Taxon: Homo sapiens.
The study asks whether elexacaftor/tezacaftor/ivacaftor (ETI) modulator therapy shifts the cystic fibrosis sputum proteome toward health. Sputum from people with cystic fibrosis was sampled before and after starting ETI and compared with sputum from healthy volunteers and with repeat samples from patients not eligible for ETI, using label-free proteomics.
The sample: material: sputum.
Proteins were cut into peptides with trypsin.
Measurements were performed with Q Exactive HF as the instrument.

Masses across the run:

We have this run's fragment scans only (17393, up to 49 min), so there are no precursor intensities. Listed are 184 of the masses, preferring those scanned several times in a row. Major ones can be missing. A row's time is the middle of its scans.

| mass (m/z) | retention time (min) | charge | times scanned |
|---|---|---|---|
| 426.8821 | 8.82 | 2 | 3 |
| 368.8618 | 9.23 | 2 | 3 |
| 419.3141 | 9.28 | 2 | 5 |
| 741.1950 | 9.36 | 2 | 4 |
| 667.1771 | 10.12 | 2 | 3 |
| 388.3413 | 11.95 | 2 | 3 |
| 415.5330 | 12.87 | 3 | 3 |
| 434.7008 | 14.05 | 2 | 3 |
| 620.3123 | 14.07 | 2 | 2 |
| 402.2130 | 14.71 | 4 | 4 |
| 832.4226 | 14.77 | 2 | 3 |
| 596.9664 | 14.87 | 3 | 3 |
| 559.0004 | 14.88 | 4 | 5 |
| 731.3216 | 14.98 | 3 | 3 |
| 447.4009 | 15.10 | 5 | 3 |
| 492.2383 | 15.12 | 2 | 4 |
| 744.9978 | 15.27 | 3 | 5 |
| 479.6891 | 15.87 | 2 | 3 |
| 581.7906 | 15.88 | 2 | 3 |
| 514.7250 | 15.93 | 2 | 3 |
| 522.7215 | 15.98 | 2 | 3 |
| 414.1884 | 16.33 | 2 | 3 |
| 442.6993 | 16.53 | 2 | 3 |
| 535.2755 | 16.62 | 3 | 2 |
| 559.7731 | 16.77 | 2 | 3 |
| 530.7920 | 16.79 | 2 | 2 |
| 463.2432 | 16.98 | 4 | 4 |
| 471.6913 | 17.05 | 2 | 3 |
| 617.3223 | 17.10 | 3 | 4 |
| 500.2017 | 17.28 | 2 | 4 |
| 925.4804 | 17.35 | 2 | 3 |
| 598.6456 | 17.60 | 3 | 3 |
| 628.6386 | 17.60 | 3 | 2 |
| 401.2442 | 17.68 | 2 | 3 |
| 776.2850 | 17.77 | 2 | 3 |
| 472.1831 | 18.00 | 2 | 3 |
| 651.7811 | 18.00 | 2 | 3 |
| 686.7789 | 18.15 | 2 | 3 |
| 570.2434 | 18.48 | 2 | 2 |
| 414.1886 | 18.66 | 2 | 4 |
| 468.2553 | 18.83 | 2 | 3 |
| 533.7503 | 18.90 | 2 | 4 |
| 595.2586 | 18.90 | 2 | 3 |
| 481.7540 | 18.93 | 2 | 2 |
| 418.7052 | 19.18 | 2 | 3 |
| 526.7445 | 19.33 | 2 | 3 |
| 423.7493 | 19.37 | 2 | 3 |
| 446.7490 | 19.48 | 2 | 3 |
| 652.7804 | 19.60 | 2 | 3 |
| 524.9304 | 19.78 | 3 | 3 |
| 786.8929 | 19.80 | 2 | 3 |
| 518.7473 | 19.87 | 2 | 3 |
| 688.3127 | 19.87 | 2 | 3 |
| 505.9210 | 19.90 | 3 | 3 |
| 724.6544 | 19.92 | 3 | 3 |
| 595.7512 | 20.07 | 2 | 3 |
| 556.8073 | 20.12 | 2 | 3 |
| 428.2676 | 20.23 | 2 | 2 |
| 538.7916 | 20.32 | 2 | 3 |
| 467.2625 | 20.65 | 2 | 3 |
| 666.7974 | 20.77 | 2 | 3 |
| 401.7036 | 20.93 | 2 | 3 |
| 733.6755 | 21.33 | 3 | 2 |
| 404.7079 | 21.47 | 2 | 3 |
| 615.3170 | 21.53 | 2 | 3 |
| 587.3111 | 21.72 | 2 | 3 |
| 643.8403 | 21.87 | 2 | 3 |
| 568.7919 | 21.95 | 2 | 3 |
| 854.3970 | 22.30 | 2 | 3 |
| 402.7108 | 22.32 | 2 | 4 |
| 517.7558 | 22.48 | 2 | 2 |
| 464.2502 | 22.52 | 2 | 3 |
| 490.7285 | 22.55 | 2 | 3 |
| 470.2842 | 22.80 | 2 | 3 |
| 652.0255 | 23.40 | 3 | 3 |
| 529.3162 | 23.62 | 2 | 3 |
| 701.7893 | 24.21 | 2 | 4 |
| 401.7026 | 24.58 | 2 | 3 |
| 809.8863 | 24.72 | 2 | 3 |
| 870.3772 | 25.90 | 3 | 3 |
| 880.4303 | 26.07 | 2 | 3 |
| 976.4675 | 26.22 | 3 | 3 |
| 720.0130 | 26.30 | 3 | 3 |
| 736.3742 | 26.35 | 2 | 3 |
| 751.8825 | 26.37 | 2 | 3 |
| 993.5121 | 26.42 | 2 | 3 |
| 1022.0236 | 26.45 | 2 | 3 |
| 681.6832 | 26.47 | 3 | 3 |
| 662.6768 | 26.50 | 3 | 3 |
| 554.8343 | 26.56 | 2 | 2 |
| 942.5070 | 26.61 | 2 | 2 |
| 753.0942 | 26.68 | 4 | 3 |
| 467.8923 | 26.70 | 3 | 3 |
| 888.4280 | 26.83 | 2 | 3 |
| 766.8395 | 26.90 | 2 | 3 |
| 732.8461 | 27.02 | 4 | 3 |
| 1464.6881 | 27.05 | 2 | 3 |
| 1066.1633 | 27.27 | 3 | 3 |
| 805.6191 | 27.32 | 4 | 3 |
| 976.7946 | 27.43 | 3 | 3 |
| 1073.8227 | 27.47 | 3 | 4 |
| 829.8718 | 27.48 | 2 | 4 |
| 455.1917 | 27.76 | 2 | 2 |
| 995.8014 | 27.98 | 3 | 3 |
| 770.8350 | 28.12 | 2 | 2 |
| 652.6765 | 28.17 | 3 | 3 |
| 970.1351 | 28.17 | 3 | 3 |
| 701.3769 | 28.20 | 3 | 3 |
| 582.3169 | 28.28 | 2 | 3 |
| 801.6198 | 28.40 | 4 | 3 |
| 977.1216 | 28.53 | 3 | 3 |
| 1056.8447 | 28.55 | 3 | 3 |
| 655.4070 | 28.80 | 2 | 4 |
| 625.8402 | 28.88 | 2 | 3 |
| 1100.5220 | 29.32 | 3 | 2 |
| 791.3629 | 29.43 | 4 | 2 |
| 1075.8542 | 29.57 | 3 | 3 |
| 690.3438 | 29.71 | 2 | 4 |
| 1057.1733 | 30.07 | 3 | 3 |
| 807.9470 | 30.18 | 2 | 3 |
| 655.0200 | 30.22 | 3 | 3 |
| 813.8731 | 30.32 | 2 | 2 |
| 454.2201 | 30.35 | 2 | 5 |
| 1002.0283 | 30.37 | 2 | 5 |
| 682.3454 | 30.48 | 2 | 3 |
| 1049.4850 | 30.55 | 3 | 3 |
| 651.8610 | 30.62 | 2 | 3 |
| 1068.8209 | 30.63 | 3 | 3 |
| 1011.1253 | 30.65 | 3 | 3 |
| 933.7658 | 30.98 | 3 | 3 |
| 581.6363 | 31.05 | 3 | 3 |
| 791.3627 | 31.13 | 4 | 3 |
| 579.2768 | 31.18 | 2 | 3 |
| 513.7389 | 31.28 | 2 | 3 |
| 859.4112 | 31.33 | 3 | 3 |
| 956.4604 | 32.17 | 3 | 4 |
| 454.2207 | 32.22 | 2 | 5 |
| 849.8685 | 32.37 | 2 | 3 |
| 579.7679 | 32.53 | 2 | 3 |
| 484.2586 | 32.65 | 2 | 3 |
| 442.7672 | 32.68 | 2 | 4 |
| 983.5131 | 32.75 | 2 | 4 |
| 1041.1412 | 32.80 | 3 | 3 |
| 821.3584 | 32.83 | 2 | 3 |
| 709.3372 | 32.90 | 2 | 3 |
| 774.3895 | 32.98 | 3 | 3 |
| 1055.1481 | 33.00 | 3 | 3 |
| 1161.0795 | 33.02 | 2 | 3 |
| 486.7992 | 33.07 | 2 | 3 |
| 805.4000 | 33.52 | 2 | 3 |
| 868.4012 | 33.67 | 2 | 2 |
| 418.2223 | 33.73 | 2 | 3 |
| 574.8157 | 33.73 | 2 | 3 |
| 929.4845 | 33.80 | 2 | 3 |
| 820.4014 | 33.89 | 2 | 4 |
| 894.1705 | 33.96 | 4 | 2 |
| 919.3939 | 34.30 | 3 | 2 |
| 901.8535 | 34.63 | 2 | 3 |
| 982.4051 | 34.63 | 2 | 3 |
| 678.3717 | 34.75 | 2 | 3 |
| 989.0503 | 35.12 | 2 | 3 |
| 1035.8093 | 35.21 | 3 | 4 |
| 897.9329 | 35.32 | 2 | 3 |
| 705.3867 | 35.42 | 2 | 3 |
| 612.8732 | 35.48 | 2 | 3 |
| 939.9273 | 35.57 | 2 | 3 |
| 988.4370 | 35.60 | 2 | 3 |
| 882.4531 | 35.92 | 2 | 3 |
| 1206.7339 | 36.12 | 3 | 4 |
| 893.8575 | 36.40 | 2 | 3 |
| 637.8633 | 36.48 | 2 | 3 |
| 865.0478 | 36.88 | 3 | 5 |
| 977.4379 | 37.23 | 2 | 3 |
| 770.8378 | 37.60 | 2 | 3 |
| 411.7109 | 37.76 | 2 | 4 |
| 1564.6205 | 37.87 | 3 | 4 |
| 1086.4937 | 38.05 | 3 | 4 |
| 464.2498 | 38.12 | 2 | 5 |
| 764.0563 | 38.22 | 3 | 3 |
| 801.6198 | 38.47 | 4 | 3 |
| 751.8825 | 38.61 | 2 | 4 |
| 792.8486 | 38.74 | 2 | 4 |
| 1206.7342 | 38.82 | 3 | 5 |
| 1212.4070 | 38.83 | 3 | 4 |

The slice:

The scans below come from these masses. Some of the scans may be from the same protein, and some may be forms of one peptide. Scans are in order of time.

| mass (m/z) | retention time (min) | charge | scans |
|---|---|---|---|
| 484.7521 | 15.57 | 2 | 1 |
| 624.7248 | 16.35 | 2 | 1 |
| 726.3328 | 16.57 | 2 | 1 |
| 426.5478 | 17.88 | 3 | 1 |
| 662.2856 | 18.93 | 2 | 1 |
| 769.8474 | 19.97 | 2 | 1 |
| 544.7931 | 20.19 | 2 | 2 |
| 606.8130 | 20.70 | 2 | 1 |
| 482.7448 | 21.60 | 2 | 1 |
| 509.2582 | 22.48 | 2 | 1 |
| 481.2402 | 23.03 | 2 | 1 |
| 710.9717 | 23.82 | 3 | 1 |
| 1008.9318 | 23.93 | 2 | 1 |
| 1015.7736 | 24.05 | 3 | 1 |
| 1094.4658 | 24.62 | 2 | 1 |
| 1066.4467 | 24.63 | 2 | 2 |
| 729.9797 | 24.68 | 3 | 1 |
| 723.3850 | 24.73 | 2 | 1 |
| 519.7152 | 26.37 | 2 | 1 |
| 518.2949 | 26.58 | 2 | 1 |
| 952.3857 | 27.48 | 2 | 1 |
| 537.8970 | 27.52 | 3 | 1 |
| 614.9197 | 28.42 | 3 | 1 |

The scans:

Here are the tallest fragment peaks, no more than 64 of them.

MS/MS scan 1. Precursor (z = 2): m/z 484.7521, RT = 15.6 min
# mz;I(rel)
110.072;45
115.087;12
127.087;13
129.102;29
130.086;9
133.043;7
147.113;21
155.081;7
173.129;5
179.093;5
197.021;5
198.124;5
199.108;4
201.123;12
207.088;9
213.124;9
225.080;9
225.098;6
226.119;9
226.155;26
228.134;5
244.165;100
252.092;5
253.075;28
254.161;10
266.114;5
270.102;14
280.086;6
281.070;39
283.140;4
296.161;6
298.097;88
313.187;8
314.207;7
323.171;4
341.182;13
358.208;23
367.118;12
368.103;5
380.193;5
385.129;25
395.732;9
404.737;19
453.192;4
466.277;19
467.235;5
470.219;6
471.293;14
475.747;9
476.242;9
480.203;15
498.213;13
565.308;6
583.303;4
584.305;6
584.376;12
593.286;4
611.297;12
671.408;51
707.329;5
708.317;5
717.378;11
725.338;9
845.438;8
Best candidate: C[Carbamidomethyl]HSIINPK, probability 99%
Protein: Mucin-5B (MUC5B, Q9HC84)
Peak annotations: 244.165 is y2, 298.097 is b2, 671.408 is y6, 110.072 is imm. H, 129.102 is y1-H2O, 226.155 is y2-H2O, 385.129 is b3, 358.208 is y3, 147.113 is y1, 404.737 is y7++, 480.203 is b4-H2O, 270.102 is a2, 471.293 is y4, 341.182 is y3-NH3, 498.213 is b4, 367.118 is b3-H2O, 584.376 is y5, 611.297 is b5, 201.123 is internal SI, 207.088 is internal HS-H2O, 130.086 is y1-NH3, 725.338 is b6, 475.747 is precursor-H2O++, 395.732 is y7-H2O++, 476.242 is precursor-NH3++, 133.043 is a1, 314.207 is internal SII, 225.098 is internal HS, 470.219 is a4, 280.086 is b2-H2O, 707.329 is b6-H2O, 228.134 is internal IN, 173.129 is internal SI-CO, 708.317 is b6-NH3, 593.286 is b5-H2O, 583.303 is a5

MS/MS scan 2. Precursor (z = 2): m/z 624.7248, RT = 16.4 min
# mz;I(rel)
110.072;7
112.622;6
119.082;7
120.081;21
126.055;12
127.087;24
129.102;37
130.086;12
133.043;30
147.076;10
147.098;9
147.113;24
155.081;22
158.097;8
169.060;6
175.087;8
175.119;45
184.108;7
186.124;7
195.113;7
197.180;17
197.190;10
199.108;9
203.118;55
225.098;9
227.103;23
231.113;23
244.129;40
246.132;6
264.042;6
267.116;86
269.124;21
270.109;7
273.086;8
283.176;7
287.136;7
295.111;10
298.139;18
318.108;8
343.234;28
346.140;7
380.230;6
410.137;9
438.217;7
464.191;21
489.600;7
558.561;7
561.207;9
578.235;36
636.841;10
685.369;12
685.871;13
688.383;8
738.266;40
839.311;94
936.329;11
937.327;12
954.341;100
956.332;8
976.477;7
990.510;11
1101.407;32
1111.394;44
Best candidate: M[Oxidation]FDTC[Carbamidomethyl]NC[Carbamidomethyl]ER, probability 99%
Protein: Mucin-5B (MUC5B, Q9HC84) (or a close relative)
Peak annotations: 954.341 is y7, 839.311 is y6, 267.116 is a2, 175.119 is y1, 738.266 is y5, 578.235 is y4, 1101.407 is y8, 133.043 is imm. C(cam), 231.113 is b2-CH4SO, 464.191 is y3, 120.081 is imm. F, 937.327 is y7-H2O M+1, 936.329 is y7-H2O, 295.111 is b2, 410.137 is b3, 561.207 is y4-NH3, 287.136 is y2-NH3, 346.140 is b3-CH4SO

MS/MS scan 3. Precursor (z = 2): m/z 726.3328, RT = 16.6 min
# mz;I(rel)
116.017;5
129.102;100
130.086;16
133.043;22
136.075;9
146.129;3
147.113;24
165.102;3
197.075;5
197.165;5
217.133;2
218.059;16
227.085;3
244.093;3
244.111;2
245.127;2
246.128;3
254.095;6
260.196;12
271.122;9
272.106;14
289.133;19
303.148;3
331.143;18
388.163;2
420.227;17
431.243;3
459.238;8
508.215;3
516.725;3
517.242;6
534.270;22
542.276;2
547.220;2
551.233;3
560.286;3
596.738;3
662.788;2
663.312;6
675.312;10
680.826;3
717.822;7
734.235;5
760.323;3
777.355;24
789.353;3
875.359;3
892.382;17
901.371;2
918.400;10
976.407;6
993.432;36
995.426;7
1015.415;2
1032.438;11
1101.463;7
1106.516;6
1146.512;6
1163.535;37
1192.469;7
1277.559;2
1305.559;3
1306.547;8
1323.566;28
Best candidate: KC[Carbamidomethyl]GLTDNENC[Carbamidomethyl]LK, probability 99%
Protein: Mucin-5B (MUC5B, Q9HC84)
Peak annotations: 129.102 is y1-H2O, 1163.535 is y10, 993.432 is y8, 1323.566 is y11, 147.113 is y1, 777.355 is y6, 133.043 is imm. C(cam), 534.270 is y4, 289.133 is b2, 331.143 is internal C[Carbamidomethyl]GL, 892.382 is y7, 420.227 is y3, 130.086 is y1-NH3, 218.059 is internal C[Carbamidomethyl]G, 272.106 is b2-NH3, 260.196 is y2, 1032.438 is b9, 675.312 is b6, 918.400 is b8, 271.122 is b2-H2O, 1306.547 is y11-NH3, 459.238 is b4, 717.822 is precursor-NH3++, 1192.469 is b10, 1106.516 is y9, 663.312 is y5, 517.242 is y4-NH3, 976.407 is y8-NH3, 1146.512 is y10-NH3, 244.093 is internal NE, 596.738 is b10++, 1305.559 is b11, 516.725 is b9++, 789.353 is b7, 875.359 is y7-NH3, 431.243 is a4, 760.323 is y6-NH3, 508.215 is b9-NH3++, 560.286 is b5, 1015.415 is b9-NH3, 901.371 is b8-NH3, 542.276 is b5-H2O, 388.163 is internal NC[Carbamidomethyl]L, 1277.559 is a11

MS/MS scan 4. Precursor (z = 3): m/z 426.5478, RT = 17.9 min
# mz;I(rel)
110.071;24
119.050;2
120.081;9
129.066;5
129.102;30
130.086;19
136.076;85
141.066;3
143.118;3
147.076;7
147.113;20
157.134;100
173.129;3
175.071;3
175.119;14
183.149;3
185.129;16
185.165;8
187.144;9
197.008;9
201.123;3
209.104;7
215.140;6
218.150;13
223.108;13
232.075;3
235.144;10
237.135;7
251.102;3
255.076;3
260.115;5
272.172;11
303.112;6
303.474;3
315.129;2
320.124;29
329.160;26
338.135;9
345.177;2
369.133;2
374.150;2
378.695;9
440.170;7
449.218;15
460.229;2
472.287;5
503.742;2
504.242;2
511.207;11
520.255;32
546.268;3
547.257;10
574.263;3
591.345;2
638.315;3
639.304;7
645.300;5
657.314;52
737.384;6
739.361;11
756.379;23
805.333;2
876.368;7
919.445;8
Best candidate: ALSSYVHAC[Carbamidomethyl]AAK, probability 99%
Protein: Mucin-5B (MUC5B, Q9HC84) (or a close relative)
Peak annotations: 157.134 is a2, 136.076 is imm. Y, 657.314 is y6, 520.255 is y5, 129.102 is y1-H2O, 320.124 is internal SSY-H2O, 329.160 is y6++, 110.071 is imm. H, 756.379 is y7, 147.113 is y1, 130.086 is y1-NH3, 185.129 is b2, 449.218 is y4, 223.108 is internal SY-CO, 218.150 is y2, 739.361 is y7-NH3, 547.257 is y10++, 378.695 is y7++, 338.135 is internal SSY, 919.445 is y8, 440.170 is internal HAC[Carbamidomethyl]A, 147.076 is internal SS-CO, 209.104 is internal HA, 237.135 is internal VH, 303.112 is internal AC[Carbamidomethyl]A, 175.071 is internal SS, 251.102 is internal SY, 201.123 is y2-NH3, 232.075 is internal AC[Carbamidomethyl], 504.242 is b5-H2O, 503.742 is y9++, 369.133 is internal HAC[Carbamidomethyl], 460.229 is y8++, 374.150 is internal AC[Carbamidomethyl]AA

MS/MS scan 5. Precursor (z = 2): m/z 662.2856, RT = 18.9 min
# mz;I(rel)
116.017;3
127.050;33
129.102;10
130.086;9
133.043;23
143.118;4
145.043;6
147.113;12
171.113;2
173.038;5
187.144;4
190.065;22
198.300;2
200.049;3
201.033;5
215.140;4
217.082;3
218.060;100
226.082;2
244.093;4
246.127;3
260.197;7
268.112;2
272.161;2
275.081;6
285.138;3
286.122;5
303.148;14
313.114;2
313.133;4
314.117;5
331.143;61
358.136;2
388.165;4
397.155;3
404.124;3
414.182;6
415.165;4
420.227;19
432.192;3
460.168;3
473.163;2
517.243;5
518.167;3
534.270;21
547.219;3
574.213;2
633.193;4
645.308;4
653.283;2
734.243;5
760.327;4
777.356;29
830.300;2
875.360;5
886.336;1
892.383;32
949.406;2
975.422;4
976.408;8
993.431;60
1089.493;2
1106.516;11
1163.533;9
Relative to scan 3, the neutral mass is about 128.09 Da lighter. Shared peaks include that scan's y2, y3, y4, y6, y7, y8, y9 and y10. Moved by the same mass: scan 3's b4 to 331.143 (b3 here), b5 to 432.192 (b4 here), b6 to 547.219 (b5 here).
Best candidate: C[Carbamidomethyl]GLTDNENC[Carbamidomethyl]LK, probability 99%
Protein: Mucin-5B (MUC5B, Q9HC84)
Peak annotations: 218.060 is b2, 331.143 is b3, 993.431 is y8, 892.383 is y7, 777.356 is y6, 133.043 is a1, 190.065 is a2, 534.270 is y4, 420.227 is y3, 303.148 is a3, 147.113 is y1, 1106.516 is y9, 129.102 is y1-H2O, 1163.533 is y10, 130.086 is y1-NH3, 976.408 is y8-NH3, 260.197 is y2, 414.182 is b4-H2O, 275.081 is internal NC[Carbamidomethyl], 517.243 is y4-NH3, 875.360 is y7-NH3, 215.140 is internal LT, 760.327 is y6-NH3, 975.422 is y8-H2O, 244.093 is internal NE, 645.308 is y5-H2O, 143.118 is internal GL-CO, 313.133 is b3-H2O, 388.165 is internal NC[Carbamidomethyl]L, 187.144 is internal LT-CO, 200.049 is b2-H2O, 547.219 is b5, 432.192 is b4, 217.082 is internal TD, 460.168 is internal TDNE, 518.167 is internal NENC[Carbamidomethyl], 404.124 is internal ENC[Carbamidomethyl], 171.113 is internal GL, 473.163 is internal DNEN, 272.161 is internal GLT, 358.136 is internal NEN, 653.283 is precursor-H2O++, 1089.493 is y9-NH3, 226.082 is internal NE-H2O, 886.336 is b8-H2O

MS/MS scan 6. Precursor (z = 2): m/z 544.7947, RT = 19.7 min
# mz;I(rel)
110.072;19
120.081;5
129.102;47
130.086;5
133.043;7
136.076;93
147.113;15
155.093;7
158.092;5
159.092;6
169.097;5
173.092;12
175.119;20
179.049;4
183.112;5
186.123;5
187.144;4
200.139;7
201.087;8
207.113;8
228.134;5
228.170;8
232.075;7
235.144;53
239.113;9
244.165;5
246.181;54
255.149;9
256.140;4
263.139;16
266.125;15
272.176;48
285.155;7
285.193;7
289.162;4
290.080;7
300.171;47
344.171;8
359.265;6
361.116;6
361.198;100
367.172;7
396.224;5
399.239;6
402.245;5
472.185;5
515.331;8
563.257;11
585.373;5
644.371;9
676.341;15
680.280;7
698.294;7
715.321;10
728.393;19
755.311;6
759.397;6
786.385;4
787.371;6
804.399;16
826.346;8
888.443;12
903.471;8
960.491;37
Best candidate: KGVQLSDWR, probability 99%
Protein: Mucin-5B (MUC5B, Q9HC84)
Peak annotations: 361.198 is y2, 960.491 is y8, 175.119 is y1, 728.393 is b7, 804.399 is y6, 676.341 is y5, 563.257 is y4, 903.471 is y7, 344.171 is y2-NH3, 285.193 is b3, 285.155 is internal GVQ, 787.371 is y6-NH3, 159.092 is imm. W, 169.097 is b2-NH3, 396.224 is b4-NH3, 158.092 is y1-NH3, 186.123 is b2, 786.385 is y6-H2O

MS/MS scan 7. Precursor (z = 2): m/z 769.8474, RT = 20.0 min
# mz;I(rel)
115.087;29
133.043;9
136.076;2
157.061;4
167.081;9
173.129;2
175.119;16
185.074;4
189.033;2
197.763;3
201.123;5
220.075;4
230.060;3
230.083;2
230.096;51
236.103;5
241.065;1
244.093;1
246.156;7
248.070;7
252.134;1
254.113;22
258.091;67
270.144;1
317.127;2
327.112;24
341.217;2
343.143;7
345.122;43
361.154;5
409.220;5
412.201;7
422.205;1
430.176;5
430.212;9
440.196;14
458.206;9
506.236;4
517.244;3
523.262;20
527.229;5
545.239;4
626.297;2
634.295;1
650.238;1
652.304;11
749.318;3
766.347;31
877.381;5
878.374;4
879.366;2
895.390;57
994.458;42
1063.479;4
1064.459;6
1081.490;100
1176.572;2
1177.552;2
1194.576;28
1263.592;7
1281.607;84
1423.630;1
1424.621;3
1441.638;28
Best candidate: PC[Carbamidomethyl]SLSVENENYAR, probability 99%
Protein: Mucin-5B (MUC5B, Q9HC84)
Peak annotations: 1081.490 is y9, 1281.607 is y11, 258.091 is b2, 895.390 is y7, 230.096 is a2, 345.122 is b3, 994.458 is y8, 766.347 is y6, 1194.576 is y10, 1441.638 is y12, 327.112 is b3-H2O, 523.262 is y4, 175.119 is y1, 440.196 is b4-H2O, 652.304 is y5, 430.212 is a4, 133.043 is imm. C(cam), 458.206 is b4, 343.143 is internal C[Carbamidomethyl]SL-H2O, 248.070 is internal C[Carbamidomethyl]S, 246.156 is y2, 1263.592 is y11-H2O, 1064.459 is y9-NH3, 527.229 is b5-H2O, 409.220 is y3, 361.154 is internal C[Carbamidomethyl]SL, 201.123 is internal SL, 877.381 is y7-H2O, 220.075 is internal C[Carbamidomethyl]S-CO, 506.236 is y4-NH3, 1063.479 is y9-H2O, 545.239 is b5, 749.318 is y6-NH3, 517.244 is a5, 230.060 is internal C[Carbamidomethyl]S-H2O, 1424.621 is y12-NH3, 136.076 is imm. Y, 1176.572 is y10-H2O, 317.127 is a3, 1177.552 is y10-NH3, 626.297 is b6-H2O, 173.129 is internal SL-CO, 1423.630 is y12-H2O, 244.093 is internal EN, 634.295 is y5-H2O

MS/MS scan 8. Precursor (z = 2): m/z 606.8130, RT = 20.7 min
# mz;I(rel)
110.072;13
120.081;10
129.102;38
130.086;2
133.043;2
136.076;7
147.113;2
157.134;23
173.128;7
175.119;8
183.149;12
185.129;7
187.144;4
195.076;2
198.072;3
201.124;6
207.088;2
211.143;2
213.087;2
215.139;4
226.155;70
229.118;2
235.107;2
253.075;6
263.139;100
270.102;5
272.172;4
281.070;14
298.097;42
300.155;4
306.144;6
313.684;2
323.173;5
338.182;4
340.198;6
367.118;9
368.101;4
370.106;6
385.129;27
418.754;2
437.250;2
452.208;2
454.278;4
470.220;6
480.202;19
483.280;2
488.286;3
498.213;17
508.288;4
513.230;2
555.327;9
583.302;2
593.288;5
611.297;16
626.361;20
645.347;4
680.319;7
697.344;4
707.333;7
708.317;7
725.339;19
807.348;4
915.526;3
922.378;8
Compared with scan 1, the neutral mass is about 244.12 Da heavier. The peaks in common include scan 1's b2, b3, b4, b5 and b6. Shifted by that mass: scan 1's y2 to 488.286 (y4 here), y6 to 915.526 (y8 here).
Best candidate: C[Carbamidomethyl]HSIINPKPF, probability 99%
Protein: Mucin-5B (MUC5B, Q9HC84)
Peak annotations: 263.139 is y2, 226.155 is internal PK, 298.097 is b2, 385.129 is b3, 725.339 is b6, 480.202 is b4-H2O, 498.213 is b4, 611.297 is b5, 110.072 is imm. H, 120.081 is imm. F, 367.118 is b3-H2O, 707.333 is b6-H2O, 708.317 is b6-NH3, 173.128 is internal SI-CO, 201.124 is internal SI, 340.198 is internal NPK, 470.220 is a4, 593.288 is b5-H2O, 270.102 is a2, 697.344 is a6, 338.182 is internal HSI, 915.526 is y8, 488.286 is y4, 583.302 is a5, 133.043 is a1, 437.250 is internal NPKP

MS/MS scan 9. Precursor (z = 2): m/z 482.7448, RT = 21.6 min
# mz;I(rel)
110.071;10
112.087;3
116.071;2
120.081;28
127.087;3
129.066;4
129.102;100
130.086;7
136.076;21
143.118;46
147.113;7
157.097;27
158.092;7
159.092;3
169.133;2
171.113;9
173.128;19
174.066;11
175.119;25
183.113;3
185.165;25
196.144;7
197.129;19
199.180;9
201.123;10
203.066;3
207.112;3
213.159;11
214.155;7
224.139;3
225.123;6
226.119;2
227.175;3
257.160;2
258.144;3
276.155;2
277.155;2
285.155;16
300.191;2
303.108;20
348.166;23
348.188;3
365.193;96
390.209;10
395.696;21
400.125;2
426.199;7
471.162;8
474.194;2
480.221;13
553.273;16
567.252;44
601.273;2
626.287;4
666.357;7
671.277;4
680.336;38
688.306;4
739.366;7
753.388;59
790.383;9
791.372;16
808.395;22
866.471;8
Best candidate: GVQLSDW[Trp->Kynurenin]R, probability 90%
Protein: Mucin-5B (MUC5B, Q9HC84)
Peak annotations: 129.102 is a2, 365.193 is y2, 567.252 is y4, 680.336 is y5, 157.097 is b2, 175.119 is y1, 348.166 is y2-NH3, 808.395 is y6, 395.696 is y6-H2O++, 173.128 is internal LS-CO, 791.372 is y6-NH3, 285.155 is b3, 480.221 is y3, 201.123 is internal LS, 158.092 is y1-NH3, 159.092 is imm. W, 183.113 is internal LS-H2O, 203.066 is internal SD, 112.087 is imm. R-NH3, 257.160 is a3

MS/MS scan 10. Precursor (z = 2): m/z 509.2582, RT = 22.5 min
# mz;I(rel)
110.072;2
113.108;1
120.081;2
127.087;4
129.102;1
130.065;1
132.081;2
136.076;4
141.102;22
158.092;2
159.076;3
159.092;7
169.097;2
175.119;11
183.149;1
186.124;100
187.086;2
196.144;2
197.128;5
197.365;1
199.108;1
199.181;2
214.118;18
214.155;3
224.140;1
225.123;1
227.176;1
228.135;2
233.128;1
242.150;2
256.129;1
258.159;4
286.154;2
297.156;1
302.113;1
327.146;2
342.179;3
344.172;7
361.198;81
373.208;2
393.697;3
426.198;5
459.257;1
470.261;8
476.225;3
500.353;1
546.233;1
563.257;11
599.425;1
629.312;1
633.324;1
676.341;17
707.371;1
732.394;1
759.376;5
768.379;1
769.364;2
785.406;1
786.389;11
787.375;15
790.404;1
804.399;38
Relative to scan 6, the neutral mass is about 71.07 Da lighter. Recurring here: scan 6's y1, y2, y4, y5 and y6. Shifted by that mass: that scan's b3 to 214.118 (b2 here).
Best candidate: [Carbamidomethyl]-GVQLSDWR, probability 70%
Protein: Mucin-5B (MUC5B, Q9HC84), if the peptide is right
Peak annotations: 186.124 is a2, 361.198 is y2, 804.399 is y6, 214.118 is b2, 676.341 is y5, 787.375 is y6-NH3, 563.257 is y4, 175.119 is y1, 786.389 is y6-H2O, 159.092 is imm. W, 344.172 is y2-NH3, 342.179 is b3, 393.697 is y6-H2O++, 476.225 is y3, 214.155 is internal QL-CO, 158.092 is y1-NH3, 228.135 is internal VQ, 242.150 is internal QL, 546.233 is y4-NH3, 302.113 is internal DW

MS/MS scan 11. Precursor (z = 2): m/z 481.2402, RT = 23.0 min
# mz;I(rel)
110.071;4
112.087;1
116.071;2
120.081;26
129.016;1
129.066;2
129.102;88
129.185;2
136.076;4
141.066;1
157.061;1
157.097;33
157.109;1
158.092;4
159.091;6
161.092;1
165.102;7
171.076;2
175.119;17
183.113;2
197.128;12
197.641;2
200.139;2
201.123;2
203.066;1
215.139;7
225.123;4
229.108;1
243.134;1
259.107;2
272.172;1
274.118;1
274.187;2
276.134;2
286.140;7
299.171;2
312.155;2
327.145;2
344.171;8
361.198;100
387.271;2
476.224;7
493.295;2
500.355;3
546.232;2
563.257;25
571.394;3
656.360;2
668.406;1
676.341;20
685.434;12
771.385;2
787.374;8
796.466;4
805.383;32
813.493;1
Relative to scan 9, the neutral mass is about 3.01 Da lighter. Shared peaks include scan 9's b2 and y1. Moved by the same mass: that scan's y6 to 805.383.
Best candidate: GVQ[Deamidated]LSDWR, probability 99%
Protein: Mucin-5B (MUC5B, Q9HC84)
Peak annotations: 361.198 is y2, 129.102 is a2, 157.097 is b2, 805.383 is y6, 563.257 is y4, 676.341 is y5, 175.119 is y1, 344.171 is y2-NH3, 286.140 is b3, 215.139 is internal Q[Deamidated]L-CO, 476.224 is y3, 159.091 is imm. W, 158.092 is y1-NH3, 201.123 is internal LS, 546.232 is y4-NH3, 183.113 is internal LS-H2O, 112.087 is imm. R-NH3, 203.066 is internal SD, 243.134 is internal Q[Deamidated]L, 157.109 is y1-H2O

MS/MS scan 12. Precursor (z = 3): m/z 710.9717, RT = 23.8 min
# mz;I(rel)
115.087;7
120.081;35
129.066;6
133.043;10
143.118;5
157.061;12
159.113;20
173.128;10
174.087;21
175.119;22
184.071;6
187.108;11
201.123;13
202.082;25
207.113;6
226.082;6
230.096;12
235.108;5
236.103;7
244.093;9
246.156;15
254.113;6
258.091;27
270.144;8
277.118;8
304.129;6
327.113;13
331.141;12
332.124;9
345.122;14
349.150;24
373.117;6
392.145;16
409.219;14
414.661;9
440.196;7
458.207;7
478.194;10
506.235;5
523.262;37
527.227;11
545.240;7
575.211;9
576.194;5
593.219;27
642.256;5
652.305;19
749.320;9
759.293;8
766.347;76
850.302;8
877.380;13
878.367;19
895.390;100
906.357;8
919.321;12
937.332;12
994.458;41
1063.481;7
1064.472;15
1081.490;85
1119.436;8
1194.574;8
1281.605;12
Relative to scan 7, this peptide measures about 592.21 Da heavier. The peaks in common include that scan's y4, y5, y6, y7, y8, y9, y10 and y11. Moved by the same mass: that scan's b2 to 850.302 (b7 here), b3 to 937.332 (b8 here).
Best candidate: NSFEDPC[Carbamidomethyl]SLSVENENYAR, probability 99%
Protein: Mucin-5B (MUC5B, Q9HC84)
Peak annotations: 895.390 is y7, 1081.490 is y9, 766.347 is y6, 994.458 is y8, 523.262 is y4, 120.081 is imm. F, 593.219 is b5, 258.091 is internal PC[Carbamidomethyl], 202.082 is b2, 349.150 is b3, 175.119 is y1, 174.087 is a2, 159.113 is internal SV-CO, 878.367 is y7-NH3, 652.305 is y5, 392.145 is internal FED, 246.156 is y2, 1064.472 is y9-NH3, 345.122 is internal PC[Carbamidomethyl]S, 409.219 is y3, 327.113 is internal PC[Carbamidomethyl]S-H2O, 877.380 is y7-H2O, 201.123 is internal SL, 230.096 is internal PC[Carbamidomethyl]-CO, 331.141 is b3-H2O, 1281.605 is y11, 937.332 is b8, 919.321 is b8-H2O, 187.108 is internal SV, 478.194 is b4, 173.128 is internal SL-CO, 133.043 is imm. C(cam), 575.211 is b5-H2O, 244.093 is internal EN, 749.320 is y6-NH3, 332.124 is b3-NH3, 1194.574 is y10, 850.302 is b7, 1119.436 is b10-H2O, 277.118 is internal FE, 545.240 is internal PC[Carbamidomethyl]SLS, 1063.481 is y9-H2O, 458.207 is internal PC[Carbamidomethyl]SL, 226.082 is internal EN-H2O, 207.113 is internal SF-CO, 184.071 is b2-H2O, 373.117 is internal DPC[Carbamidomethyl], 576.194 is b5-NH3, 506.235 is y4-NH3, 235.108 is internal SF

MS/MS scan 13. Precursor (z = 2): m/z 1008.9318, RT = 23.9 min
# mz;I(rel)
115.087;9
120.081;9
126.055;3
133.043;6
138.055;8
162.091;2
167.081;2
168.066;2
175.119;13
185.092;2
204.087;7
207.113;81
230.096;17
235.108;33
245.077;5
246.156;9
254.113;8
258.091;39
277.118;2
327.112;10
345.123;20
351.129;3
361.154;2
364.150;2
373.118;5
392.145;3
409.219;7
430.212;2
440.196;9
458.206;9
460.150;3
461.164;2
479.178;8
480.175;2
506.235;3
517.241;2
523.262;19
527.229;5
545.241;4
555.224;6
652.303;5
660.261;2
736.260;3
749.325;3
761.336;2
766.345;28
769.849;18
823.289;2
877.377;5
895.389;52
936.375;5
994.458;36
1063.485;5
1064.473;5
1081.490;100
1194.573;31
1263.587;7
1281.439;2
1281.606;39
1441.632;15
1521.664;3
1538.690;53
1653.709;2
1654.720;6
Relative to scan 12, the neutral mass is about 114.04 Da lighter. Shared peaks include scan 12's y4, y5, y6, y7, y8, y9, y10 and y11. Moved by the same mass: scan 12's b3 to 235.108 (b2 here), b4 to 364.150 (b3 here), b5 to 479.178 (b4 here), b7 to 736.260 (b6 here), b8 to 823.289 (b7 here).
Best candidate: SFEDPC[Carbamidomethyl]SLSVENENYAR, probability 99%
Protein: Mucin-5B (MUC5B, Q9HC84)
Peak annotations: 1081.490 is y9, 207.113 is a2, 1538.690 is y13, 895.389 is y7, 1281.606 is y11, 258.091 is internal PC[Carbamidomethyl], 994.458 is y8, 235.108 is b2, 1194.573 is y10, 766.345 is y6, 345.123 is internal PC[Carbamidomethyl]S, 523.262 is y4, 769.849 is y13++, 230.096 is internal PC[Carbamidomethyl]-CO, 1441.632 is y12, 175.119 is y1, 327.112 is internal PC[Carbamidomethyl]S-H2O, 120.081 is imm. F, 458.206 is internal PC[Carbamidomethyl]SL, 246.156 is y2, 479.178 is b4, 409.219 is y3, 1263.587 is y11-H2O, 133.043 is imm. C(cam), 936.375 is b8, 1063.485 is y9-H2O, 877.377 is y7-H2O, 245.077 is internal ED, 373.118 is internal DPC[Carbamidomethyl], 652.303 is y5, 1064.473 is y9-NH3, 545.241 is internal PC[Carbamidomethyl]SLS, 1521.664 is y13-NH3, 749.325 is y6-NH3, 736.260 is b6, 392.145 is internal FED, 460.150 is internal DPC[Carbamidomethyl]S, 506.235 is y4-NH3, 1653.709 is y14, 364.150 is b3, 823.289 is b7, 361.154 is internal C[Carbamidomethyl]SL, 277.118 is internal FE, 461.164 is b4-H2O, 761.336 is y13-NH3++

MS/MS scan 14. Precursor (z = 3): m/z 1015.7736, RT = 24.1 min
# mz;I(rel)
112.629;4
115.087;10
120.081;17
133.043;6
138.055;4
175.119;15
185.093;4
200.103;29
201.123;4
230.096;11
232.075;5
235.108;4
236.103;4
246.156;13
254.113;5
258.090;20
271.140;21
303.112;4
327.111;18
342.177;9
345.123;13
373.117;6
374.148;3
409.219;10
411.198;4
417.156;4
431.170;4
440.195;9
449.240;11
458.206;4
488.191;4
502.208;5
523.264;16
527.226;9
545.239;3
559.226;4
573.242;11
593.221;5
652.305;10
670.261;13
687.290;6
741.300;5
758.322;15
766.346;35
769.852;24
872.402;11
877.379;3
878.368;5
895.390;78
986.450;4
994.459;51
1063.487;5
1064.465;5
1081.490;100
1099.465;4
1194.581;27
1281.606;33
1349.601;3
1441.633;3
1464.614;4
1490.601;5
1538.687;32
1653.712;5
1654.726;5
Compared with scan 12, the neutral mass is about 914.41 Da heavier. The peaks in common include scan 12's y4, y5, y6, y7, y8, y9, y10 and y11.
Best candidate: AQAAC[Carbamidomethyl]ANARN[Deamidated]SFEDPC[Carbamidomethyl]SLSVENENYAR, probability 70%; alternatively AQAAC[Carbamidomethyl]AN[Deamidated]ARNSFEDPC[Carbamidomethyl]SLSVENENYAR, probability 20%
Protein: Mucin-5B (MUC5B, Q9HC84)
Peak annotations, taking the likeliest candidate: 1081.490 is y9, 895.390 is y7, 994.459 is y8, 766.346 is y6, 1281.606 is y11, 1538.687 is y13, 200.103 is b2, 1194.581 is y10, 769.852 is y13++, 271.140 is b3, 258.090 is internal PC[Carbamidomethyl], 327.111 is internal PC[Carbamidomethyl]S-H2O, 120.081 is imm. F, 523.264 is y4, 175.119 is y1, 758.322 is b8, 246.156 is y2, 670.261 is b7-NH3, 345.123 is internal PC[Carbamidomethyl]S, 573.242 is b6, 230.096 is internal PC[Carbamidomethyl]-CO, 652.305 is y5, 409.219 is y3, 342.177 is b4, 687.290 is b7, 373.117 is internal DPC[Carbamidomethyl], 133.043 is imm. C(cam), 741.300 is b8-NH3, 878.368 is y7-NH3, 254.113 is b3-NH3, 1490.601 is b14-NH3, 502.208 is b5, 1654.726 is y14 M+1, 1064.465 is y9-NH3, 1063.487 is y9-H2O, 1653.712 is y14, 232.075 is internal AC[Carbamidomethyl], 417.156 is internal AC[Carbamidomethyl]AN, 458.206 is internal PC[Carbamidomethyl]SL, 235.108 is internal SF, 303.112 is internal AAC[Carbamidomethyl], 431.170 is internal QAAC[Carbamidomethyl], 201.123 is internal SL, 1099.465 is b11-NH3, 545.239 is internal PC[Carbamidomethyl]SLS, 374.148 is internal AAC[Carbamidomethyl]A, 877.379 is y7-H2O, 1441.633 is y12

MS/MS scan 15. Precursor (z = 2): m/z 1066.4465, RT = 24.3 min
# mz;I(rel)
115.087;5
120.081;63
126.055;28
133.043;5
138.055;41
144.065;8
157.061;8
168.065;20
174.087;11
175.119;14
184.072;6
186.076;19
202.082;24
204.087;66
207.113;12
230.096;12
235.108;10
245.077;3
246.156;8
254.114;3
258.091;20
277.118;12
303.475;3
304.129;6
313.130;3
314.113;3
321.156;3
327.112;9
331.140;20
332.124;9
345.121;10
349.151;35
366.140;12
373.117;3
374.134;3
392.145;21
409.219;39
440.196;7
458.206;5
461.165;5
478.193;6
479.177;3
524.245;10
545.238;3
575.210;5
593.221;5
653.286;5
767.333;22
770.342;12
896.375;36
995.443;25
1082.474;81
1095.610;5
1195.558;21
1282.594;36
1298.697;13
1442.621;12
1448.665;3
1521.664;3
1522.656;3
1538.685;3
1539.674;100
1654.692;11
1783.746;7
Compared with scan 12, this peptide measures about 0.99 Da heavier. Recurring here: that scan's b2, b3, b4, b5, y1, y2 and y3. Shifted by that mass: that scan's y4 to 524.245, y5 to 653.286, y6 to 767.333, y7 to 896.375, y8 to 995.443.
Best candidate: NSFEDPC[Carbamidomethyl]SLSVENEN[Deamidated]YAR, probability 99%
Protein: Mucin-5B (MUC5B, Q9HC84)
Peak annotations: 1539.674 is y13, 1082.474 is y9, 120.081 is imm. F, 409.219 is y3, 896.375 is y7, 1282.594 is y11, 349.151 is b3, 995.443 is y8, 202.082 is b2, 767.333 is y6, 392.145 is internal FED, 1195.558 is y10, 258.091 is internal PC[Carbamidomethyl], 331.140 is b3-H2O, 175.119 is y1, 207.113 is internal SF-CO, 277.118 is internal FE, 1442.621 is y12, 770.342 is y13++, 230.096 is internal PC[Carbamidomethyl]-CO, 1654.692 is y14, 174.087 is a2, 524.245 is y4, 235.108 is internal SF, 345.121 is internal PC[Carbamidomethyl]S, 332.124 is b3-NH3, 327.112 is internal PC[Carbamidomethyl]S-H2O, 246.156 is y2, 1783.746 is y15, 478.193 is b4, 184.072 is b2-H2O, 575.210 is b5-H2O, 458.206 is internal PC[Carbamidomethyl]SL, 461.165 is b4-NH3, 653.286 is y5, 593.221 is b5, 133.043 is imm. C(cam), 373.117 is internal DPC[Carbamidomethyl], 1522.656 is y13-NH3, 321.156 is a3, 545.238 is internal PC[Carbamidomethyl]SLS, 245.077 is internal ED, 374.134 is internal FED-H2O, 1521.664 is y13-H2O, 479.177 is internal SFED

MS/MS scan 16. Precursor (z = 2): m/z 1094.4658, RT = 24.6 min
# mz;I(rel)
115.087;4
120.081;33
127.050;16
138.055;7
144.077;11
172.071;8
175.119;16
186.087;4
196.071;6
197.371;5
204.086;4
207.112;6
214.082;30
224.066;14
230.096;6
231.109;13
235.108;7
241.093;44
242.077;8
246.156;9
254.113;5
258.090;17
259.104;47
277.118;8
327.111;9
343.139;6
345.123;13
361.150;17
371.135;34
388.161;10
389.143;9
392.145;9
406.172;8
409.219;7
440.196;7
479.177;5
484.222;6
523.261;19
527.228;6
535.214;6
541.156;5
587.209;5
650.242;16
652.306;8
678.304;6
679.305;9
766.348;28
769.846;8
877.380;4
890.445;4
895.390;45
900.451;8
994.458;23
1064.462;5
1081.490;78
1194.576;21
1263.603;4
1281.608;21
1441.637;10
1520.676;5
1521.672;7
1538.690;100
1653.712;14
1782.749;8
Relative to scan 12, this peptide measures about 57.02 Da heavier. Shared peaks include that scan's y4, y5, y6, y7, y8, y9, y10 and y11. Shifted by that mass: scan 12's b2 to 259.104, b3 to 406.172, b4 to 535.214, b5 to 650.242.
Best candidate: [Carbamidomethyl]-NSFEDPC[Carbamidomethyl]SLSVENENYAR, probability 90%
Protein: Mucin-5B (MUC5B, Q9HC84)
Peak annotations: 1538.690 is y13, 1081.490 is y9, 259.104 is b2, 895.390 is y7, 241.093 is b2-H2O, 120.081 is imm. F, 766.348 is y6, 994.458 is y8, 1281.608 is y11, 1194.576 is y10, 523.261 is y4, 258.090 is internal PC[Carbamidomethyl], 175.119 is y1, 650.242 is b5, 1653.712 is y14, 231.109 is a2, 345.123 is internal PC[Carbamidomethyl]S, 144.077 is a1, 388.161 is b3-H2O, 1441.637 is y12, 389.143 is b3-NH3, 392.145 is internal FED, 246.156 is y2, 327.111 is internal PC[Carbamidomethyl]S-H2O, 277.118 is internal FE, 172.071 is b1, 652.306 is y5, 242.077 is b2-NH3, 769.846 is y13++, 1782.749 is y15, 406.172 is b3, 1521.672 is y13-NH3, 235.108 is internal SF, 409.219 is y3, 535.214 is b4, 207.112 is internal SF-CO, 230.096 is internal PC[Carbamidomethyl]-CO, 1520.676 is y13-H2O, 479.177 is internal SFED, 1064.462 is y9-NH3, 1263.603 is y11-H2O, 877.380 is y7-H2O

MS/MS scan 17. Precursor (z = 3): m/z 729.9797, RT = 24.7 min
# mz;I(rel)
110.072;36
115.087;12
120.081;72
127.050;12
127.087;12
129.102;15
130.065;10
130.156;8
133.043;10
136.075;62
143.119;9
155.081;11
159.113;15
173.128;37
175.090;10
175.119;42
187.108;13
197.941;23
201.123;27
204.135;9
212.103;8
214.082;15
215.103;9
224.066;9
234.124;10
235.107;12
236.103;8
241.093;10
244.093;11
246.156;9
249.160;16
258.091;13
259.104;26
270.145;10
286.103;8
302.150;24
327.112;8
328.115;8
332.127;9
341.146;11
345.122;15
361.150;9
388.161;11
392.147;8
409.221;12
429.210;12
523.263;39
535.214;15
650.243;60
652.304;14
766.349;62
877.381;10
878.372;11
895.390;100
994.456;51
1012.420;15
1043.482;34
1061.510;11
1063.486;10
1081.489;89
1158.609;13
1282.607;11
Same neutral mass as scan 16, in a different charge state and at about the same time. The peaks in common include scan 16's y2, y3, y4, y5, y6, y7, y8 and y9.
Best candidate: [Carbamidomethyl]-NSFEDPC[Carbamidomethyl]SLSVENENYAR, probability 75%
Protein: Mucin-5B (MUC5B, Q9HC84), if the peptide is right
Peak annotations: 895.390 is y7, 1081.489 is y9, 120.081 is imm. F, 766.349 is y6, 136.075 is imm. Y, 650.243 is b5, 994.456 is y8, 175.119 is y1, 523.263 is y4, 173.128 is internal SL-CO, 201.123 is internal SL, 259.104 is b2, 535.214 is b4, 159.113 is internal SV-CO, 345.122 is internal PC[Carbamidomethyl]S, 652.304 is y5, 187.108 is internal SV, 258.091 is internal PC[Carbamidomethyl], 409.221 is y3, 235.107 is internal SF, 388.161 is b3-H2O, 244.093 is internal EN, 878.372 is y7-NH3, 877.381 is y7-H2O, 1063.486 is y9-H2O, 241.093 is b2-H2O, 133.043 is imm. C(cam), 246.156 is y2, 392.147 is internal FED, 327.112 is internal PC[Carbamidomethyl]S-H2O

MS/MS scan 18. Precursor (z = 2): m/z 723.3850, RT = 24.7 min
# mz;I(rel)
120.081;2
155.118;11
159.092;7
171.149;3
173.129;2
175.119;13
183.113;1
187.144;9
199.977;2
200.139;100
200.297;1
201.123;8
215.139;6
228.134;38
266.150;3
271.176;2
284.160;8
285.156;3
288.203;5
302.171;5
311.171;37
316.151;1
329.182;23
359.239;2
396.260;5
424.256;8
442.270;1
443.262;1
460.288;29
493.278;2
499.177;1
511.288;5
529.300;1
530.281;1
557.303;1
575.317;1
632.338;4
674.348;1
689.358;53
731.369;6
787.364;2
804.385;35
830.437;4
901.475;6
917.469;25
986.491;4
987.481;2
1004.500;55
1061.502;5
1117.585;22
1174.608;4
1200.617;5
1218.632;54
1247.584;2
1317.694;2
Best candidate: [Carbamidomethyl]-AVTLSLDGGDTAIR, probability 85%
Protein: Mucin-5B (MUC5B, Q9HC84)
Peak annotations: 200.139 is a2, 1004.500 is y10, 1218.632 is y12, 689.358 is y7, 228.134 is b2, 311.171 is b3-H2O, 804.385 is y8, 460.288 is y4, 917.469 is y9, 329.182 is b3, 1117.585 is y11, 175.119 is y1, 187.144 is internal TL-CO, 424.256 is b4-H2O, 201.123 is internal VT, 284.160 is internal TLS-H2O, 215.139 is internal TL, 302.171 is internal TLS, 1200.617 is y12-H2O, 288.203 is y2, 511.288 is b5-H2O, 632.338 is y6, 173.129 is internal VT-CO, 787.364 is y8-NH3, 987.481 is y10-NH3, 359.239 is y3, 1317.694 is y13, 271.176 is y2-NH3, 316.151 is internal SLD, 557.303 is y5-H2O, 183.113 is internal VT-H2O, 575.317 is y5, 442.270 is b4, 529.300 is b5, 443.262 is y4-NH3

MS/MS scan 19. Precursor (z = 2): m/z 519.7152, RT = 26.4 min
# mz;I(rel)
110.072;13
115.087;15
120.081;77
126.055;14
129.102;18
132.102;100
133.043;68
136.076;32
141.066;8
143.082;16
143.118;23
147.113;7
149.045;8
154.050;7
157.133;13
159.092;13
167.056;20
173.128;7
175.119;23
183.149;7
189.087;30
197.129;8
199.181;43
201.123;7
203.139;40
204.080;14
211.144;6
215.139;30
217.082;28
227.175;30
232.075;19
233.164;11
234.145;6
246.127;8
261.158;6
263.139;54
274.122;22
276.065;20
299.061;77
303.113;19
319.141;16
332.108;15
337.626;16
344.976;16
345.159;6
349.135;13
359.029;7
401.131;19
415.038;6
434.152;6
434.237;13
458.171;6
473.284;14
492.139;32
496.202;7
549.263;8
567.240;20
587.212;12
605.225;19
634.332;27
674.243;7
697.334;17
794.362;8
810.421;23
Best candidate: SEDC[Carbamidomethyl]LC[Carbamidomethyl]AAL, probability 99%
Protein: Mucin-5B (MUC5B, Q9HC84) (or a close relative)
Peak annotations: 132.102 is y1, 133.043 is imm. C(cam), 203.139 is y2, 492.139 is b4, 189.087 is a2, 217.082 is b2, 303.113 is internal C[Carbamidomethyl]AA, 605.225 is b5, 332.108 is b3, 587.212 is b5-H2O, 345.159 is internal LC[Carbamidomethyl]A, 434.152 is internal C[Carbamidomethyl]LC[Carbamidomethyl]

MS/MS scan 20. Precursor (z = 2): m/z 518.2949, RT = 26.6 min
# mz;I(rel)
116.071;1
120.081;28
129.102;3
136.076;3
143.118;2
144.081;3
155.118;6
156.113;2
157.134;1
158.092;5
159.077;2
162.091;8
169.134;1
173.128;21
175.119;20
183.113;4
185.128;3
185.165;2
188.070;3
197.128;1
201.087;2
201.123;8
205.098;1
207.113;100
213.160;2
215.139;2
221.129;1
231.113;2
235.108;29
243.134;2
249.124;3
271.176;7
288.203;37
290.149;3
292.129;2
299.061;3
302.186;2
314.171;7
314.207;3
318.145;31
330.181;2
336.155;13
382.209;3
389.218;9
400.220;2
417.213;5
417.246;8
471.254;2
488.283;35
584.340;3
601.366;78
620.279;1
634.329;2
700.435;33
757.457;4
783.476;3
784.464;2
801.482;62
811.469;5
Best candidate: SFTVLAELR, probability 99%
Protein: Mucin-5B (MUC5B, Q9HC84)
Peak annotations: 207.113 is a2, 601.366 is y5, 801.482 is y7, 288.203 is y2, 488.283 is y4, 700.435 is y6, 318.145 is b3-H2O, 235.108 is b2, 120.081 is imm. F, 173.128 is internal TV-CO, 175.119 is y1, 336.155 is b3, 201.123 is internal TV, 417.246 is y3, 271.176 is y2-NH3, 314.171 is internal LAE, 417.213 is b4-H2O, 158.092 is y1-NH3, 183.113 is internal TV-H2O, 584.340 is y5-NH3, 185.128 is internal LA, 249.124 is internal FT, 783.476 is y7-H2O, 314.207 is internal TVL, 231.113 is internal FT-H2O, 201.087 is internal AE, 471.254 is y4-NH3, 185.165 is internal VL-CO, 213.160 is internal VL, 215.139 is internal EL-CO, 400.220 is y3-NH3, 243.134 is internal EL, 221.129 is internal FT-CO, 157.134 is internal LA-CO

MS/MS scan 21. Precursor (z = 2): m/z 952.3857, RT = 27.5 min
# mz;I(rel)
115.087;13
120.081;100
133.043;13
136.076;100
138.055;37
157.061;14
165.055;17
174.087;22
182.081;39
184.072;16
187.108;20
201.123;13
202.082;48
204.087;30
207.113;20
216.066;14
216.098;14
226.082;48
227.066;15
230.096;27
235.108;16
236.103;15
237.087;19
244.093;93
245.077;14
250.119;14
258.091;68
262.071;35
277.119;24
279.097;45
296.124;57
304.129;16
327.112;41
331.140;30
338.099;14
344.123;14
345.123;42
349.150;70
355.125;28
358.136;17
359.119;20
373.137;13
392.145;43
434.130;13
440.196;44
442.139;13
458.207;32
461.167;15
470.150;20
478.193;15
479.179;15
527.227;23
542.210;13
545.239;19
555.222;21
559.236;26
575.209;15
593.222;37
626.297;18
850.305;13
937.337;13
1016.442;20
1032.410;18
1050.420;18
Compared with scan 12, the neutral mass is about 227.14 Da lighter. Recurring here: that scan's b2, b3, b4, b5, b7 and b8. Shifted by that mass: scan 12's y3 to 182.081 (y1 here), y4 to 296.124 (y2 here).
Best candidate: NSFEDPC[Carbamidomethyl]SLSVENENY, probability 99%
Protein: Mucin-5B (MUC5B, Q9HC84)
Peak annotations: 120.081 is imm. F, 136.076 is imm. Y, 349.150 is b3, 296.124 is y2, 202.082 is b2, 279.097 is y2-NH3, 392.145 is internal FED, 345.123 is internal PC[Carbamidomethyl]S, 327.112 is internal PC[Carbamidomethyl]S-H2O, 182.081 is y1, 593.222 is b5, 458.207 is internal PC[Carbamidomethyl]SL, 331.140 is b3-H2O, 355.125 is internal ENE-H2O, 174.087 is a2, 545.239 is internal PC[Carbamidomethyl]SLS, 1032.410 is b9-H2O, 1050.420 is b9, 358.136 is internal NEN, 184.072 is b2-H2O, 478.193 is b4, 575.209 is b5-H2O, 479.179 is internal SFED, 461.167 is b4-NH3, 133.043 is imm. C(cam), 373.137 is internal ENE, 937.337 is b8, 850.305 is b7

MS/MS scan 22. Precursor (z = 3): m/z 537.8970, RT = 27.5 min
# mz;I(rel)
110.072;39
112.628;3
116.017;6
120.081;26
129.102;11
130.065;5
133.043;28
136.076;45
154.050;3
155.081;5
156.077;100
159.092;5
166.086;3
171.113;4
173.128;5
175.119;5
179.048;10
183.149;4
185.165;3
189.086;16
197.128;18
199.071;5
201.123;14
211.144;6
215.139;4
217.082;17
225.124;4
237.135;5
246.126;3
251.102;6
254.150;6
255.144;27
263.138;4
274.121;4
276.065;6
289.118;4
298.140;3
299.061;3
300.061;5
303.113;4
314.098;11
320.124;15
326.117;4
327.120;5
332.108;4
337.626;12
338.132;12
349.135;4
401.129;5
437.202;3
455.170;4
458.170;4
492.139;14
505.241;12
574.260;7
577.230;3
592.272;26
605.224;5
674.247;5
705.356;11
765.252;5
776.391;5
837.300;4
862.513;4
Compared with scan 19, the neutral mass is about 573.25 Da heavier. The peaks in common include that scan's b2, b3, b4 and b5. Shifted by that mass: that scan's y1 to 705.356 (y6 here), y2 to 776.391 (y7 here).
Best candidate: SEDC[Carbamidomethyl]LC[Carbamidomethyl]AALSSYVH, probability 99%
Protein: Mucin-5B (MUC5B, Q9HC84) (or a close relative)
Peak annotations: 156.077 is y1, 136.076 is imm. Y, 110.072 is imm. H, 133.043 is imm. C(cam), 255.144 is y2, 592.272 is y5, 217.082 is b2, 189.086 is a2, 320.124 is internal SSY-H2O, 492.139 is b4, 201.123 is internal LS, 338.132 is internal SSY, 505.241 is y4, 314.098 is b3-H2O, 705.356 is y6, 574.260 is y5-H2O, 276.065 is internal DC[Carbamidomethyl], 251.102 is internal SY, 199.071 is b2-H2O, 605.224 is b5, 237.135 is y2-H2O, 765.252 is b6, 776.391 is y7, 173.128 is internal LS-CO, 332.108 is b3, 274.121 is internal C[Carbamidomethyl]L, 303.113 is internal C[Carbamidomethyl]AA, 263.138 is internal YV, 437.202 is internal SSYV, 577.230 is a5, 246.126 is internal C[Carbamidomethyl]L-CO

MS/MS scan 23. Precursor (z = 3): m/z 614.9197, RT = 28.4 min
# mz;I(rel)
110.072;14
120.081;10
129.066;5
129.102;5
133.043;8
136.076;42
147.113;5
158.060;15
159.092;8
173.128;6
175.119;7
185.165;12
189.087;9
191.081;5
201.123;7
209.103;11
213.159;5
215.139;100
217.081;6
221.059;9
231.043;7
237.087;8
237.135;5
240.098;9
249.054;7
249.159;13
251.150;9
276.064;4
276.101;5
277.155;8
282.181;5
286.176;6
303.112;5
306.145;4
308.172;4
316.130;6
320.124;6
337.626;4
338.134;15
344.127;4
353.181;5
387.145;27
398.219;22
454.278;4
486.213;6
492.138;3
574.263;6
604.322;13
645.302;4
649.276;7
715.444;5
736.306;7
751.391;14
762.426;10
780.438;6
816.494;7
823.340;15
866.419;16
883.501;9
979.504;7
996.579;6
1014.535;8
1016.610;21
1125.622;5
Compared with scan 22, this peptide measures about 231.07 Da heavier. Shared peaks include that scan's b2 and b4. Shifted by that mass: scan 22's y1 to 387.145 (y3 here), y2 to 486.213 (y4 here), y4 to 736.306 (y6 here), y5 to 823.340 (y7 here).
Best candidate: SEDC[Carbamidomethyl]LC[Carbamidomethyl]AALSSYVHAC[Carbamidomethyl], probability 90%
Protein: Mucin-5B (MUC5B, Q9HC84) (or a close relative)
Peak annotations: 136.076 is imm. Y, 387.145 is y3, 338.134 is internal SSY, 823.340 is y7, 110.072 is imm. H, 189.087 is a2, 133.043 is imm. C(cam), 736.306 is y6, 649.276 is y5, 320.124 is internal SSY-H2O, 217.081 is b2, 486.213 is y4, 303.112 is internal C[Carbamidomethyl]AA, 308.172 is internal VHA, 492.138 is b4

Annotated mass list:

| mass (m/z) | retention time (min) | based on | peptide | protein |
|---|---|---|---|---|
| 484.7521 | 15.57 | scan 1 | C[Carbamidomethyl]HSIINPK | MUC5B |
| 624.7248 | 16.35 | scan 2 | M[Oxidation]FDTC[Carbamidomethyl]NC[Carbamidomethyl]ER | MUC5B (or a close relative) |
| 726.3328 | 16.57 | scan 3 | KC[Carbamidomethyl]GLTDNENC[Carbamidomethyl]LK | MUC5B |
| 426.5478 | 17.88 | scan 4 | ALSSYVHAC[Carbamidomethyl]AAK | MUC5B (or a close relative) |
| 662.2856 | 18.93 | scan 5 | C[Carbamidomethyl]GLTDNENC[Carbamidomethyl]LK | MUC5B |
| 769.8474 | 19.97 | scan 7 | PC[Carbamidomethyl]SLSVENENYAR | MUC5B |
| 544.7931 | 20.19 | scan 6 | KGVQLSDWR | MUC5B |
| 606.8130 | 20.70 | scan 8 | C[Carbamidomethyl]HSIINPKPF | MUC5B |
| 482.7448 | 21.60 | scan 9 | GVQLSDW[Trp->Kynurenin]R | MUC5B |
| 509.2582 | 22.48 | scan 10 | [Carbamidomethyl]-GVQLSDWR (uncertain) | MUC5B, if the peptide is right |
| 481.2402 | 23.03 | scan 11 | GVQ[Deamidated]LSDWR | MUC5B |
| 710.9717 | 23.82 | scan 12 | NSFEDPC[Carbamidomethyl]SLSVENENYAR | MUC5B |
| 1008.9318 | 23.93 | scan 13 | SFEDPC[Carbamidomethyl]SLSVENENYAR | MUC5B |
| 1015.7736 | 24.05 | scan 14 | AQAAC[Carbamidomethyl]ANARN[Deamidated]SFEDPC[Carbamidomethyl]SLSVENENYAR (uncertain) | MUC5B |
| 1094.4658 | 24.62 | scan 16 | [Carbamidomethyl]-NSFEDPC[Carbamidomethyl]SLSVENENYAR | MUC5B |
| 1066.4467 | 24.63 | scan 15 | NSFEDPC[Carbamidomethyl]SLSVENEN[Deamidated]YAR | MUC5B |
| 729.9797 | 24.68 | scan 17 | [Carbamidomethyl]-NSFEDPC[Carbamidomethyl]SLSVENENYAR (uncertain) | MUC5B, if the peptide is right |
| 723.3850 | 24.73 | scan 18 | [Carbamidomethyl]-AVTLSLDGGDTAIR | MUC5B |
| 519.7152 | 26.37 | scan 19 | SEDC[Carbamidomethyl]LC[Carbamidomethyl]AAL | MUC5B (or a close relative) |
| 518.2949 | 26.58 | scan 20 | SFTVLAELR | MUC5B |
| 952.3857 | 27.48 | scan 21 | NSFEDPC[Carbamidomethyl]SLSVENENY | MUC5B |
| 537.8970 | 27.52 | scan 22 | SEDC[Carbamidomethyl]LC[Carbamidomethyl]AALSSYVH | MUC5B (or a close relative) |
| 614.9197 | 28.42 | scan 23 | SEDC[Carbamidomethyl]LC[Carbamidomethyl]AALSSYVHAC[Carbamidomethyl] | MUC5B (or a close relative) |

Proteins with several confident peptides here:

- Scans 1, 2, 3, 4, 5, 6, 7, 8, 9, 11, 12, 13, 14, 15, 16, 18, 19, 20, 21, 22 and 23: 18 peptides of Mucin-5B (MUC5B, Q9HC84). These scans cover residues 459-493, 593-619, 635-644 and 649-684 of its 5762 residues. 5 of the peptides could also come from a close relative. Scans 10 and 17 may belong here too.